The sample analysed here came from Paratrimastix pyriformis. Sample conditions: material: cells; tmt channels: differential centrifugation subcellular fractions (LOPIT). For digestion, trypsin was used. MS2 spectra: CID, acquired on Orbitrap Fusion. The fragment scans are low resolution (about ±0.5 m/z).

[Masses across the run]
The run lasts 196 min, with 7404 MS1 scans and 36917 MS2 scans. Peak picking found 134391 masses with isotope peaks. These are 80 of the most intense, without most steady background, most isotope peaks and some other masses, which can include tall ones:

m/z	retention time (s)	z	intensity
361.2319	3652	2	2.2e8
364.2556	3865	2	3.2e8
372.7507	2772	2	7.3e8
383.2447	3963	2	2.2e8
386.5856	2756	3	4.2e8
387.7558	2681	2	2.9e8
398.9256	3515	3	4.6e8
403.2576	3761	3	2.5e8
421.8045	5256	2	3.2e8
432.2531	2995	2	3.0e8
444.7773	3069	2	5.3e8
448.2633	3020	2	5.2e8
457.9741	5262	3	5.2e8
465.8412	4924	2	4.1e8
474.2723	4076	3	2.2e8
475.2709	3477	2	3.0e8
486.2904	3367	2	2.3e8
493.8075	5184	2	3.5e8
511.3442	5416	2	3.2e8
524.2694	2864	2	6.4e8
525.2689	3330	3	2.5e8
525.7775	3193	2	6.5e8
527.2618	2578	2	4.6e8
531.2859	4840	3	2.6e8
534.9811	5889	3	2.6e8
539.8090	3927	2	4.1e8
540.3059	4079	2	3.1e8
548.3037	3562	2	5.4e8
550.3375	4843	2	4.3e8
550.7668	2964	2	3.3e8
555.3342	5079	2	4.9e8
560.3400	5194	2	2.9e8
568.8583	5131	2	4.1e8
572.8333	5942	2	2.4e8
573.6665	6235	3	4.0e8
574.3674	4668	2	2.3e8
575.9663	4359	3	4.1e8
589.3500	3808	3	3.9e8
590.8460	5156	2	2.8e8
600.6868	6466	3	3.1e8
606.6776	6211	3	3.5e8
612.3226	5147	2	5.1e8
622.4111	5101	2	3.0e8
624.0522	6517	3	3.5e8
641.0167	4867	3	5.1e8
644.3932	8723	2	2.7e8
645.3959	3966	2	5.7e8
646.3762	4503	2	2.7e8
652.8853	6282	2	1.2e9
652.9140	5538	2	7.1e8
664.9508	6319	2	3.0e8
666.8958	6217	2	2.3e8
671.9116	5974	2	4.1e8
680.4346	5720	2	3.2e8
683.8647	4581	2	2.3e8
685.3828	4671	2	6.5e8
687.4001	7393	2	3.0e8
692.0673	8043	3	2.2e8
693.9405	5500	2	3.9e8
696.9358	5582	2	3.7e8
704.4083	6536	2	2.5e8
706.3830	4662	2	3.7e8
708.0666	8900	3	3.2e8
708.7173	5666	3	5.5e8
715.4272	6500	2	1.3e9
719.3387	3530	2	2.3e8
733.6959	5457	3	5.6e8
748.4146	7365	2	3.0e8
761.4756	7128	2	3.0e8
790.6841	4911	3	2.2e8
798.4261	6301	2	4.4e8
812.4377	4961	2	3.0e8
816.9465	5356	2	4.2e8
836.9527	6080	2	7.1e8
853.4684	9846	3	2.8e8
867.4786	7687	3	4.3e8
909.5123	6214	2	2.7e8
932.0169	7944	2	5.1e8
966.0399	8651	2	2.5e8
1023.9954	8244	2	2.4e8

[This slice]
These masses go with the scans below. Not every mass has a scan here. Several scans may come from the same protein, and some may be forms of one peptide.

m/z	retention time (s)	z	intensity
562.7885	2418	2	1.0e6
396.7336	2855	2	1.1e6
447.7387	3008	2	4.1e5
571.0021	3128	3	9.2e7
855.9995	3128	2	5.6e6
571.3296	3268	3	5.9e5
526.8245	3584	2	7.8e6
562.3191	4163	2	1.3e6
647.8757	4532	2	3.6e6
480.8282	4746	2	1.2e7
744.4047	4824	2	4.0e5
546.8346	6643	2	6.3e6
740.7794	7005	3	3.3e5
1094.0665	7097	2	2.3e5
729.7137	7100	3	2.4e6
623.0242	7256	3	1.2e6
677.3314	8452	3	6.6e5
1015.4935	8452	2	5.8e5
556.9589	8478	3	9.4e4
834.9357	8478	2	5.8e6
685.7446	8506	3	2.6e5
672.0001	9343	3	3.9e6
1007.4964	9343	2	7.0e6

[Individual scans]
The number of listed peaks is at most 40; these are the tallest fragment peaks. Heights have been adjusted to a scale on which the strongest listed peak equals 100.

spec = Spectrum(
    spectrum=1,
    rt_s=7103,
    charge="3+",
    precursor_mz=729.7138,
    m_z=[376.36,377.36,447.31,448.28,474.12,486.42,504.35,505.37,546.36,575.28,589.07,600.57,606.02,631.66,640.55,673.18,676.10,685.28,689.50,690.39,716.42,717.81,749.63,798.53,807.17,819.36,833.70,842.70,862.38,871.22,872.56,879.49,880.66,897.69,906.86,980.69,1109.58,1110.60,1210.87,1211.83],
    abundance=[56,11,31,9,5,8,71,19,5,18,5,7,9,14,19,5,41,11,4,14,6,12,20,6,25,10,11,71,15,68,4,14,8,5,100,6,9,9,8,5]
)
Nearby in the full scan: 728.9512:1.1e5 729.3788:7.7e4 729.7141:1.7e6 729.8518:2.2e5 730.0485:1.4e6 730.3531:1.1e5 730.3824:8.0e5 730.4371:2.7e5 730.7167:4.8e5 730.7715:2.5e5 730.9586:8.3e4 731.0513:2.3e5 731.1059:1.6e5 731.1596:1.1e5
Assignments: 376.36 y1, 447.31 y2, 504.35 y3, 575.28 y4, 690.39 y5, 819.36 y6, 716.42 b4, 879.49 b5, 980.69 b6, 1109.58 b7, 606.02 b8++, 685.28 b10++, 749.63 b11++, 807.17 b12++, 842.70 b13++, 871.22 b14++, 906.86 b15++, 486.42 y3-H2O, 872.56 y7-H2O, 640.55 b9-H2O++, 676.10 b10-H2O++, 833.70 b13-H2O++, 377.36 y1 iso1, 448.28 y2 iso1, 505.37 y3 iso1, 880.66 b5 iso1
Proposed sequence: [TMT6plex]-LMELYTETSAEDAGAK[TMT6plex] [99%]

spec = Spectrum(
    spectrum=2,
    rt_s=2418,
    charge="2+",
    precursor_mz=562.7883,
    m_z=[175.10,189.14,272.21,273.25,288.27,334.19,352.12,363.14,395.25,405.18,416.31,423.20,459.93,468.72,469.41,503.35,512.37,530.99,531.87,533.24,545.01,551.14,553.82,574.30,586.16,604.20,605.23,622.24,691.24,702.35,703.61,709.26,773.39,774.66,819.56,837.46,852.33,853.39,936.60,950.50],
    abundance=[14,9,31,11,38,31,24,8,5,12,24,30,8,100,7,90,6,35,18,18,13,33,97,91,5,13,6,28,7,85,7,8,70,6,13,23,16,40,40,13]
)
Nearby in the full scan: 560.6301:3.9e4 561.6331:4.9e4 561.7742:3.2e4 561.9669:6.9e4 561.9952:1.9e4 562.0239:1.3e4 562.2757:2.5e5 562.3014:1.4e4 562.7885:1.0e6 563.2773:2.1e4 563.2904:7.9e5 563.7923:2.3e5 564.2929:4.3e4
Assignments: 175.10 y1, 288.27 y2, 416.31 y3, 503.35 y4, 574.30 y5, 702.35 y6, 773.39 y7, 936.60 y8, 468.72 y8++, 512.37 y9++, 189.14 b2, 352.12 b3, 423.20 b4, 551.14 b5, 622.24 b6, 709.26 b7, 837.46 b8, 950.50 b9, 459.93 y8-H2O++, 334.19 b3-H2O, 405.18 b4-H2O, 533.24 b5-H2O, 604.20 b6-H2O, 691.24 b7-H2O, 395.25 a4, 553.82 parent-H2O++
Proposed sequence: TSYAQASQLR [99%]

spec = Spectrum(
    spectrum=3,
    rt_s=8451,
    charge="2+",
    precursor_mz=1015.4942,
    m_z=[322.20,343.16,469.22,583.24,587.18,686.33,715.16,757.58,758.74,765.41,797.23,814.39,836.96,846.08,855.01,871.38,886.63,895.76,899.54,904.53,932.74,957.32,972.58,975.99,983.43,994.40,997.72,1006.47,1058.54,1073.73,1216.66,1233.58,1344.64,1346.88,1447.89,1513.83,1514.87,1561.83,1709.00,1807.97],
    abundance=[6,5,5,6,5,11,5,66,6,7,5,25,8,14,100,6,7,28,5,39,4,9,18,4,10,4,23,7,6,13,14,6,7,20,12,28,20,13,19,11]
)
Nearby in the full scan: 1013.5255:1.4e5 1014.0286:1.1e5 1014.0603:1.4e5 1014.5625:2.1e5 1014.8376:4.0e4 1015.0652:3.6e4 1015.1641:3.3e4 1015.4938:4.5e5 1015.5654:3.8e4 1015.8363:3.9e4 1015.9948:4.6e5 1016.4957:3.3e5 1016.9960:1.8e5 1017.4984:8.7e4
Assignments: 322.20 y3, 469.22 y4, 583.24 y5, 957.32 y8, 1058.54 y9, 1344.64 y12, 343.16 b1, 587.18 b3, 686.33 b4, 814.39 b5, 871.38 b6, 972.58 b7, 1073.73 b8, 1233.58 b9, 1346.88 b10, 1447.89 b11, 1561.83 b12, 1709.00 b13, 1807.97 b14, 1216.66 y11 or b9-NH3, 1006.47 parent-H2O++
Proposed sequence: [TMT6plex]-IEDVQGTTC[Carbamidomethyl]LTNFVGM[Oxidation] [99%]

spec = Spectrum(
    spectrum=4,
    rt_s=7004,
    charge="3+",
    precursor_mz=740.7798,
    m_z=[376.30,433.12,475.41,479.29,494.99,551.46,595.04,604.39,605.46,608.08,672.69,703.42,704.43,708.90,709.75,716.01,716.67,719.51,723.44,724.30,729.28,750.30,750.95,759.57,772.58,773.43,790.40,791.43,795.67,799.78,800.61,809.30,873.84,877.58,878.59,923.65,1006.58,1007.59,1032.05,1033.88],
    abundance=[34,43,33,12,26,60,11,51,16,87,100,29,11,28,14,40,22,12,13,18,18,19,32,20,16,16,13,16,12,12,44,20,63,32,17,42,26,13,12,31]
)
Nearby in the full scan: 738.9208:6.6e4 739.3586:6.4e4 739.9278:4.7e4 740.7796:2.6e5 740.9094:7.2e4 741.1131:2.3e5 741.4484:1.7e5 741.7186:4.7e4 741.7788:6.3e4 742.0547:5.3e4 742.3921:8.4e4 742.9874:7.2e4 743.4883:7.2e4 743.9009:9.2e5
Assignments: 376.30 y1, 475.41 y2, 604.39 y3, 703.42 y4, 790.40 y5, 877.58 y6, 1006.58 y7, 724.30 y11++, 773.43 b2, 608.08 b6++, 672.69 b7++, 716.01 b8++, 759.57 b9++, 873.84 b11++, 772.58 y5-H2O, 494.99 b4++ or y7-H2O++, 551.46 b5++ or y8-H2O++, 605.46 y3 iso1, 704.43 y4 iso1, 878.59 y6 iso1, 1007.59 y7 iso1
Proposed sequence: [TMT6plex]-K[TMT6plex]WQSLIESSVEVK[TMT6plex] [99%]

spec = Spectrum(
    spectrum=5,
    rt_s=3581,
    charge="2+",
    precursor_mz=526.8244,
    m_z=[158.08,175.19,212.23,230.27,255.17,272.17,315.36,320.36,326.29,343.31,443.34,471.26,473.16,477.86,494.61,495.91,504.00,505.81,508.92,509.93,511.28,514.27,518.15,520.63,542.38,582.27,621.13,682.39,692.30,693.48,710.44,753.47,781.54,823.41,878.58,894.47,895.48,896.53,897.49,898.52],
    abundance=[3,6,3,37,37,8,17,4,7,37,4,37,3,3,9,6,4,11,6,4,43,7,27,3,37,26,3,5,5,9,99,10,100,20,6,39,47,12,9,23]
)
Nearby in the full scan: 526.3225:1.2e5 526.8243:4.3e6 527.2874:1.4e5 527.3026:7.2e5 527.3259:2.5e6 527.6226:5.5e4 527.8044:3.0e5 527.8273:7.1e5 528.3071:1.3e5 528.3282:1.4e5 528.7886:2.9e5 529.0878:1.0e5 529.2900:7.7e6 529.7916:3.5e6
Assignments: 175.19 y1, 272.17 y2, 511.28 y5, 582.27 y6, 710.44 y7, 471.26 b2, 542.38 b3, 781.54 b6, 878.58 b7, 158.08 y1-NH3, 255.17 y2-NH3, 326.29 y3-NH3, 693.48 b5-NH3, 315.36 a1, 443.34 a2, 514.27 a3, 682.39 a5, 753.47 a6, 343.31 b1 or y3, 518.15 parent-H2O++
Proposed sequence: [TMT6plex]-LQAPAAPR [99%]

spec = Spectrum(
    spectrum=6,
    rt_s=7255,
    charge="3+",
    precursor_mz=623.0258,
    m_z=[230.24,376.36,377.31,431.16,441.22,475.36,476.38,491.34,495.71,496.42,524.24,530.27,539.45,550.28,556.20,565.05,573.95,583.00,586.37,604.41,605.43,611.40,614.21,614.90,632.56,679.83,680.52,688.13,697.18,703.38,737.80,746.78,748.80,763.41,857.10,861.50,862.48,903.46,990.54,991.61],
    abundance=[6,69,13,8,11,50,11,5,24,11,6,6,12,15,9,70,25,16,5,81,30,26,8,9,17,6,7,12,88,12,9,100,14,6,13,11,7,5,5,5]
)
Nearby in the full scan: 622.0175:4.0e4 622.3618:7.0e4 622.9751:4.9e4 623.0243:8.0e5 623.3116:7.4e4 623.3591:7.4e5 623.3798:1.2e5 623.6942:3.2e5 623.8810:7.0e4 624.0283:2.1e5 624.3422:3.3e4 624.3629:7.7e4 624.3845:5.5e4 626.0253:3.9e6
Relative to scan 4, the neutral mass is about 353.26 Da lighter. Recurring here: scan 4's y1, y2, y3 and y4. Moved by the same mass, divided by the ion's charge: scan 4's b7++ to 495.71 (b6++ here), b8++ to 539.45 (b7++ here), b9++ to 583.00 (b8++ here), b11++ to 697.18 (b10++ here).
Assignments: 376.36 y1, 475.36 y2, 604.41 y3, 703.38 y4, 861.50 b5, 990.54 b6, 495.71 b6++, 539.45 b7++, 583.00 b8++, 632.56 b9++, 697.18 b10++, 746.78 b11++, 586.37 y3-H2O, 573.95 b8-H2O++, 688.13 b10-H2O++, 377.31 y1 iso1, 476.38 y2 iso1, 605.43 y3 iso1, 862.48 b5 iso1
Proposed sequence: [TMT6plex]-W[Trp->Kynurenin]QSLIESSVEVK[TMT6plex] [80%]

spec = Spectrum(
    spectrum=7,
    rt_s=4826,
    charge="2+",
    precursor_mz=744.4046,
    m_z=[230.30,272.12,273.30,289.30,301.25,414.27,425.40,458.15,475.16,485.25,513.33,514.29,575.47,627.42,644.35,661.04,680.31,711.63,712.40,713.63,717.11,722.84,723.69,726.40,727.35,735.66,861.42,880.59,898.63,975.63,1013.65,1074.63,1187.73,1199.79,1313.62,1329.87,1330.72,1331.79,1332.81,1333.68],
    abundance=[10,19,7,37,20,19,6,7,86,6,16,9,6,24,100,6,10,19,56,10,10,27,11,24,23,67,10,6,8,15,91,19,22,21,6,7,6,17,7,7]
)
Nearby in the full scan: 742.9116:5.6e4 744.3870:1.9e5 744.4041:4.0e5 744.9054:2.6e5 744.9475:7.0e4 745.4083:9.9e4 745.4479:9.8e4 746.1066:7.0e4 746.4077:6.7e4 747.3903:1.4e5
Assignments: 289.30 y2, 475.16 y4, 861.42 y8, 975.63 y9, 1074.63 y10, 1187.73 y11, 301.25 b1, 414.27 b2, 513.33 b3, 627.42 b4, 898.63 b7, 1013.65 b8, 1199.79 b10, 1313.62 b11, 272.12 y2-NH3, 458.15 y4-NH3, 644.35 y6-NH3, 880.59 b7-H2O, 485.25 a3, 712.40 a5, 735.66 parent-H2O++
Proposed sequence: [TMT6plex]-AIVNLSADGENR [99%]

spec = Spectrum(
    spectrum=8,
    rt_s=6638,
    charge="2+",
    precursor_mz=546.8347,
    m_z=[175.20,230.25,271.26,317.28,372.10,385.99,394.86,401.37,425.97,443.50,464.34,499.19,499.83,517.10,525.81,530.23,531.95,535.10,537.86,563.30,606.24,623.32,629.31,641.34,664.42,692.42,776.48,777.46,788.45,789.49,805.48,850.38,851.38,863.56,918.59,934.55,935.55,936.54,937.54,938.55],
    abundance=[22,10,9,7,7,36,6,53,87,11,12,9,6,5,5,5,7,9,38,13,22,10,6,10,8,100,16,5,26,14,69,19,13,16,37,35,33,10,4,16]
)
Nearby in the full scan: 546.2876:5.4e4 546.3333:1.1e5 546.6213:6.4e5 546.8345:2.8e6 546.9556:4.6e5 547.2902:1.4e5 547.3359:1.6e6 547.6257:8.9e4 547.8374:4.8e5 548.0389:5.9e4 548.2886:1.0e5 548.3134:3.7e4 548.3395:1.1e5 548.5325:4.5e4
Assignments: 175.20 y1, 401.37 y3, 530.23 y4, 629.31 y5, 776.48 y6, 317.28 b1, 464.34 b2, 563.30 b3, 692.42 b4, 805.48 b5, 918.59 b6, 271.26 y2-NH3, 664.42 a4, 537.86 parent-H2O++
Proposed sequence: [TMT6plex]-SFVELLR [99%]

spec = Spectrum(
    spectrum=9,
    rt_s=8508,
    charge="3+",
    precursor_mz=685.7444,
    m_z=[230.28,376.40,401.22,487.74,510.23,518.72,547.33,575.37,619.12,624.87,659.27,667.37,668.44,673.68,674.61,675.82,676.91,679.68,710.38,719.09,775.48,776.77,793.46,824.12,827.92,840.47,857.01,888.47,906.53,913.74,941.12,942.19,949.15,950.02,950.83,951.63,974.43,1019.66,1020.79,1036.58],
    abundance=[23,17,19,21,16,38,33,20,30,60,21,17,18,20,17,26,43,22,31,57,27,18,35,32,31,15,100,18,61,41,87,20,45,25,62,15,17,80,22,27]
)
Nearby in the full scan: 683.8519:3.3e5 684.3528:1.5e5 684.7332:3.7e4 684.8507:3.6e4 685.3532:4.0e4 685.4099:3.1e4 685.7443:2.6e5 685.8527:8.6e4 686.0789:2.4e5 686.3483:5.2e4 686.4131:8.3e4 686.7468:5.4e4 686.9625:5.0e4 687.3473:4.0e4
Assignments: 401.22 y3, 840.47 y7, 1036.58 y9, 518.72 y9++, 575.37 y10++, 675.82 y12++, 719.09 y13++, 857.01 y15++, 793.46 b5, 906.53 b6, 1019.66 b7, 827.92 b13++, 941.12 b15++, 775.48 b5-H2O, 888.47 b6-H2O, 1020.79 b7 iso1
Proposed sequence: [TMT6plex]-IFESSLLPVLGLRPER [99%]

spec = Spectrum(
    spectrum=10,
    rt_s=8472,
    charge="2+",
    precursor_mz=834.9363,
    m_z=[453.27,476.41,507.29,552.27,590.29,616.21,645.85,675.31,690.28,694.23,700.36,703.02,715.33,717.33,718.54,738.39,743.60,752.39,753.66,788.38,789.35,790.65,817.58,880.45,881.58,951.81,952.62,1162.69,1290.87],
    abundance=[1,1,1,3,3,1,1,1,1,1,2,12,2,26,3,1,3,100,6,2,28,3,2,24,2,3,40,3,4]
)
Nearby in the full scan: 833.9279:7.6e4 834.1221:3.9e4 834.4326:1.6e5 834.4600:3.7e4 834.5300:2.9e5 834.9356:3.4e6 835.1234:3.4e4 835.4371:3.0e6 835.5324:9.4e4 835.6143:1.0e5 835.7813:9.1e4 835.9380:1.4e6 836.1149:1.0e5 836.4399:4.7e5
Assignments: 507.29 y4, 717.33 y6, 880.45 y7, 789.35 b5, 952.62 b6, 1162.69 b8, 1290.87 b9, 881.58 y7 iso1
Proposed sequence: [TMT6plex]-AC[Carbamidomethyl]QTVYPLQNVF [90%]

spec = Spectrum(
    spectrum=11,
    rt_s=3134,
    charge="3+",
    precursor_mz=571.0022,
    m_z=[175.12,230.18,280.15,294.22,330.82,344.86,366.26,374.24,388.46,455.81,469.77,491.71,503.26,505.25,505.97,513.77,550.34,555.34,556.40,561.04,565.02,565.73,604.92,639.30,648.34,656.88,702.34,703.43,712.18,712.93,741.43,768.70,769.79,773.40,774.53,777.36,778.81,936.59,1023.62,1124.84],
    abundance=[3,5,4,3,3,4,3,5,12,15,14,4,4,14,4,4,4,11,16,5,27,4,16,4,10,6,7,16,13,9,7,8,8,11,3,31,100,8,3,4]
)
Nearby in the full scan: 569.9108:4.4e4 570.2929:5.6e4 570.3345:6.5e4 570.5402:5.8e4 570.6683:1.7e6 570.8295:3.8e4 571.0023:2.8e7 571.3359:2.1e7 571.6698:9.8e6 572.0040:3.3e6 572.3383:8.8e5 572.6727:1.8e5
Against scan 2, this peptide measures about 586.42 Da heavier. Shared peaks include that scan's y1, y4, y6, y7 and y8.
Assignments: 175.12 y1, 503.26 y4, 702.34 y6, 773.40 y7, 936.59 y8, 1023.62 y9, 294.22 b1++, 344.86 b2++, 388.46 b3++, 469.77 b4++, 505.25 b5++, 604.92 b7++, 648.34 b8++, 712.18 b9++, 768.70 b10++, 556.40 y5-H2O, 639.30 b8-H2O++, 703.43 b9-H2O++, 565.02 parent-H2O+++, 774.53 y7 iso1
Proposed sequence: [TMT6plex]-K[TMT6plex]TSYAQASQLR [99%]

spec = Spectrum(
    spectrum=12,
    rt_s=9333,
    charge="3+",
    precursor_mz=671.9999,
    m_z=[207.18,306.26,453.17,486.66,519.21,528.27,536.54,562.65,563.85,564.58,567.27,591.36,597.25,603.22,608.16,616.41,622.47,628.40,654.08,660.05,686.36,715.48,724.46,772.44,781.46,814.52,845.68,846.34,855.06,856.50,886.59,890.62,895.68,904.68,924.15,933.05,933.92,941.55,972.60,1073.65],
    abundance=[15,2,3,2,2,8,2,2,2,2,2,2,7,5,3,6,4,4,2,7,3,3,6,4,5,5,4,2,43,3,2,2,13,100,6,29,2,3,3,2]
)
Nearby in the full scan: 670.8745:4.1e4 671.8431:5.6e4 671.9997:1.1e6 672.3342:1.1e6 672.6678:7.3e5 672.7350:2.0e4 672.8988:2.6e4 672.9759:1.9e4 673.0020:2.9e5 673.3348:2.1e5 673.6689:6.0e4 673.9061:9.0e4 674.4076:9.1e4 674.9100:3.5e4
Compared with scan 3, this peptide measures about 16.00 Da lighter. The peaks in common include that scan's b4, b5, b7 and b8. Shifted by that mass: scan 3's y3 to 306.26, y4 to 453.17, y5 to 567.27, y8 to 941.55.
Assignments: 207.18 y2, 306.26 y3, 453.17 y4, 567.27 y5, 941.55 y8, 686.36 b4, 814.52 b5, 972.60 b7, 1073.65 b8, 724.46 b11++, 855.06 b13++, 904.68 b14++, 933.05 b15++, 715.48 b11-H2O++, 895.68 b14-H2O++, 924.15 b15-H2O++
Proposed sequence: [TMT6plex]-IEDVQGTTC[Carbamidomethyl]LTNFVGM [90%]

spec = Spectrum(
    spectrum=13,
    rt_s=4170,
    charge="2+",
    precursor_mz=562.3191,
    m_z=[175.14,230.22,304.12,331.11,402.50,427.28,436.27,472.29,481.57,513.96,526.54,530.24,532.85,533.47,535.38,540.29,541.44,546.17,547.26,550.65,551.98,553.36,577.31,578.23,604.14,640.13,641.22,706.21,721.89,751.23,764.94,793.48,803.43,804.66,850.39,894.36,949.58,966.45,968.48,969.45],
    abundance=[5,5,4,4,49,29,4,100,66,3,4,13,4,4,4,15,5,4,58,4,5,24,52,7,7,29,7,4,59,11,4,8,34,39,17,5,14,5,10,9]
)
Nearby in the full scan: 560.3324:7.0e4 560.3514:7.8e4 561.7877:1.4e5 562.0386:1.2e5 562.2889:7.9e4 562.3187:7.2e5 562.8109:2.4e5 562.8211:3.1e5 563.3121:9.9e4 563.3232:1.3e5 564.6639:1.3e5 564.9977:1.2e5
Assignments: 175.14 y1, 577.31 y5, 793.48 y7, 331.11 b1, 547.26 b3, 604.14 b4, 751.23 b5, 850.39 b6, 949.58 b7, 530.24 b3-NH3, 553.36 parent-H2O++, 578.23 y5 iso1
Proposed sequence: [TMT6plex]-TTDGFVVR [98%]

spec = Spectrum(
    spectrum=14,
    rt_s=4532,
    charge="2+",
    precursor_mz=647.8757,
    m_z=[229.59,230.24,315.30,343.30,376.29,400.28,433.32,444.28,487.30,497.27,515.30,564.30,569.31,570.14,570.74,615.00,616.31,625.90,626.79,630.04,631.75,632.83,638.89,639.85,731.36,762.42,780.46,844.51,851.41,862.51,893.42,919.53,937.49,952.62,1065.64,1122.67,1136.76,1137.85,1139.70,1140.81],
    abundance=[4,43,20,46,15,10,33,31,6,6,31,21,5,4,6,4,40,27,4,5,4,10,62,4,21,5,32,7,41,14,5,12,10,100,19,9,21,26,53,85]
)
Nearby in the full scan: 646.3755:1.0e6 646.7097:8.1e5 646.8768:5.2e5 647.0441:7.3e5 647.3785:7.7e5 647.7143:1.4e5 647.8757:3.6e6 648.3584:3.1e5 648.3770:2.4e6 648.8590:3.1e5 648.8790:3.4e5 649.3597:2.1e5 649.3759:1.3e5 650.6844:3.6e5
Assignments: 376.29 y1, 433.32 y2, 564.30 y3, 780.46 y5, 851.41 y6, 952.62 y7, 343.30 b1, 444.28 b2, 515.30 b3, 731.36 b5, 862.51 b6, 919.53 b7, 762.42 y5-H2O, 497.27 b3-H2O, 844.51 b6-H2O, 315.30 a1, 487.30 a3, 638.89 parent-H2O++
Proposed sequence: [TMT6plex]-LTAESMGK[TMT6plex] [99%]

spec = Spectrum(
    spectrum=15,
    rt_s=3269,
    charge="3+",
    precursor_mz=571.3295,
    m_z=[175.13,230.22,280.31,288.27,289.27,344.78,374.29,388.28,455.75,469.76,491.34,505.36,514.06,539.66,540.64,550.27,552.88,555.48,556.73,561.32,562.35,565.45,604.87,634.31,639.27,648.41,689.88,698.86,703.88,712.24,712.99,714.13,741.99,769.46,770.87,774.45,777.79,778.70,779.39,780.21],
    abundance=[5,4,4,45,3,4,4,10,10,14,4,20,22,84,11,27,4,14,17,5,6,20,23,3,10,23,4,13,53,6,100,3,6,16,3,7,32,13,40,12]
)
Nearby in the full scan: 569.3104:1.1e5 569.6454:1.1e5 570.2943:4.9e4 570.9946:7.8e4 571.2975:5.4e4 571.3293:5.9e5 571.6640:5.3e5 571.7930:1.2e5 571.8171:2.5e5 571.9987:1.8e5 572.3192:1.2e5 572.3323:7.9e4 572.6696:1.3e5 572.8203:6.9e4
Relative to scan 11, the neutral mass is about 0.98 Da heavier. Recurring here: that scan's b2++, b5++, b7++, b8++ and y1.
Assignments: 175.13 y1, 774.45 y7, 344.78 b2++, 505.36 b5++, 604.87 b7++, 648.41 b8++, 712.99 b9++, 769.46 b10++, 703.88 b9-H2O++, 288.27 y2 or y5++, 565.45 parent-H2O+++
Proposed sequence: [TMT6plex]-K[TMT6plex]TSYAQASQ[Deamidated]LR [95%]

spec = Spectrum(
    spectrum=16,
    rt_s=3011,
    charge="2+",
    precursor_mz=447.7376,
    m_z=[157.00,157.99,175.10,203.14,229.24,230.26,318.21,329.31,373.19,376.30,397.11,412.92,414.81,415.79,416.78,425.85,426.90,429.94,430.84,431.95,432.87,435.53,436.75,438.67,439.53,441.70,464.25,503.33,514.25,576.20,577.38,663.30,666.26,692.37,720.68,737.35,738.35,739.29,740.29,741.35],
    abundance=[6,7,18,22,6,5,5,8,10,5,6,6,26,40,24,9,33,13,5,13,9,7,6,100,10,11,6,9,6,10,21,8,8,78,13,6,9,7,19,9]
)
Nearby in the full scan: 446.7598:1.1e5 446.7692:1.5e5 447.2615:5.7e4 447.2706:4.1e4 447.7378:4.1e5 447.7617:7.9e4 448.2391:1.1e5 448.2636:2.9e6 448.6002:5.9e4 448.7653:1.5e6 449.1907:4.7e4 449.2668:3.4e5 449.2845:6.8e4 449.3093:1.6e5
Assignments: 373.19 y3, 577.38 y5, 692.37 y6, 203.14 b2, 318.21 b3, 503.33 y4-NH3, 175.10 y1 or a2, 438.67 parent-H2O++
Proposed sequence: TTDGFVVR [98%]

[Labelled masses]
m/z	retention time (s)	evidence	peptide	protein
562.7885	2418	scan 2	TSYAQASQLR	Small ribosomal subunit protein eS1 (A0ABQ9YMN6)
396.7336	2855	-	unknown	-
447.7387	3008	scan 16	TTDGFVVR	Small ribosomal subunit protein eS1 (A0ABQ9YMN6)
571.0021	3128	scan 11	[TMT6plex]-K[TMT6plex]TSYAQASQLR	Small ribosomal subunit protein eS1 (A0ABQ9YMN6)
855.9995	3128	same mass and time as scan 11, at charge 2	[TMT6plex]-K[TMT6plex]TSYAQASQLR	Small ribosomal subunit protein eS1 (A0ABQ9YMN6)
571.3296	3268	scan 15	[TMT6plex]-K[TMT6plex]TSYAQASQ[Deamidated]LR	Small ribosomal subunit protein eS1 (A0ABQ9YMN6)
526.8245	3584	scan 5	[TMT6plex]-LQAPAAPR	ATP-dependent RNA helicase of the SFI superfamily (A0ABQ8ULL2)
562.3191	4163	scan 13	[TMT6plex]-TTDGFVVR	Small ribosomal subunit protein eS1 (A0ABQ9YMN6)
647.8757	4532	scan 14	[TMT6plex]-LTAESMGK[TMT6plex]	Small ribosomal subunit protein eS1 (A0ABQ9YMN6)
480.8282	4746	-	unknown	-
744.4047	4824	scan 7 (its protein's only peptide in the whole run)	[TMT6plex]-AIVNLSADGENR	Vacuolar protein 8 (A0ABQ8U601) (rests on one peptide)
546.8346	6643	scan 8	[TMT6plex]-SFVELLR	ATP-dependent RNA helicase of the SFI superfamily (A0ABQ8ULL2)
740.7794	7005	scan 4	[TMT6plex]-K[TMT6plex]WQSLIESSVEVK[TMT6plex]	Small ribosomal subunit protein eS1 (A0ABQ9YMN6)
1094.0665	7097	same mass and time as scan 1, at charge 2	[TMT6plex]-LMELYTETSAEDAGAK[TMT6plex]	Small ribosomal subunit protein eS1 (A0ABQ9YMN6)
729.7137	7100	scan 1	[TMT6plex]-LMELYTETSAEDAGAK[TMT6plex]	Small ribosomal subunit protein eS1 (A0ABQ9YMN6)
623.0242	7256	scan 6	[TMT6plex]-W[Trp->Kynurenin]QSLIESSVEVK[TMT6plex] (uncertain)	Small ribosomal subunit protein eS1 (A0ABQ9YMN6), if the peptide is right
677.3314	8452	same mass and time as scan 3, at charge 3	[TMT6plex]-IEDVQGTTC[Carbamidomethyl]LTNFVGM[Oxidation]	Small ribosomal subunit protein eS1 (A0ABQ9YMN6)
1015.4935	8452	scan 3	[TMT6plex]-IEDVQGTTC[Carbamidomethyl]LTNFVGM[Oxidation]	Small ribosomal subunit protein eS1 (A0ABQ9YMN6)
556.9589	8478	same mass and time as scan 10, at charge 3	[TMT6plex]-AC[Carbamidomethyl]QTVYPLQNVF	Small ribosomal subunit protein eS1 (A0ABQ9YMN6)
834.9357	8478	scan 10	[TMT6plex]-AC[Carbamidomethyl]QTVYPLQNVF	Small ribosomal subunit protein eS1 (A0ABQ9YMN6)
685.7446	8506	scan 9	[TMT6plex]-IFESSLLPVLGLRPER	ATP-dependent RNA helicase of the SFI superfamily (A0ABQ8ULL2)
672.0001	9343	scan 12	[TMT6plex]-IEDVQGTTC[Carbamidomethyl]LTNFVGM	Small ribosomal subunit protein eS1 (A0ABQ9YMN6)
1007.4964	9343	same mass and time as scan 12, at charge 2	[TMT6plex]-IEDVQGTTC[Carbamidomethyl]LTNFVGM	Small ribosomal subunit protein eS1 (A0ABQ9YMN6)

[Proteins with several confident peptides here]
- Scans 1, 2, 3, 4, 10, 11, 12, 13, 14, 15 and 16: 8 peptides of Small ribosomal subunit protein eS1 (PAPYR_7899, A0ABQ9YMN6). These scans cover residues 89-104, 117-137, 153-163, 189-196, 201-212 and 229-244 of its 265 residues. Scan 6 may belong here too.
- Scans 5, 8 and 9: 3 peptides of ATP-dependent RNA helicase of the SFI superfamily (PAPYR_5363, A0ABQ8ULL2). These scans cover residues 1163-1178, 1574-1580 and 1660-1667 of its 1731 residues.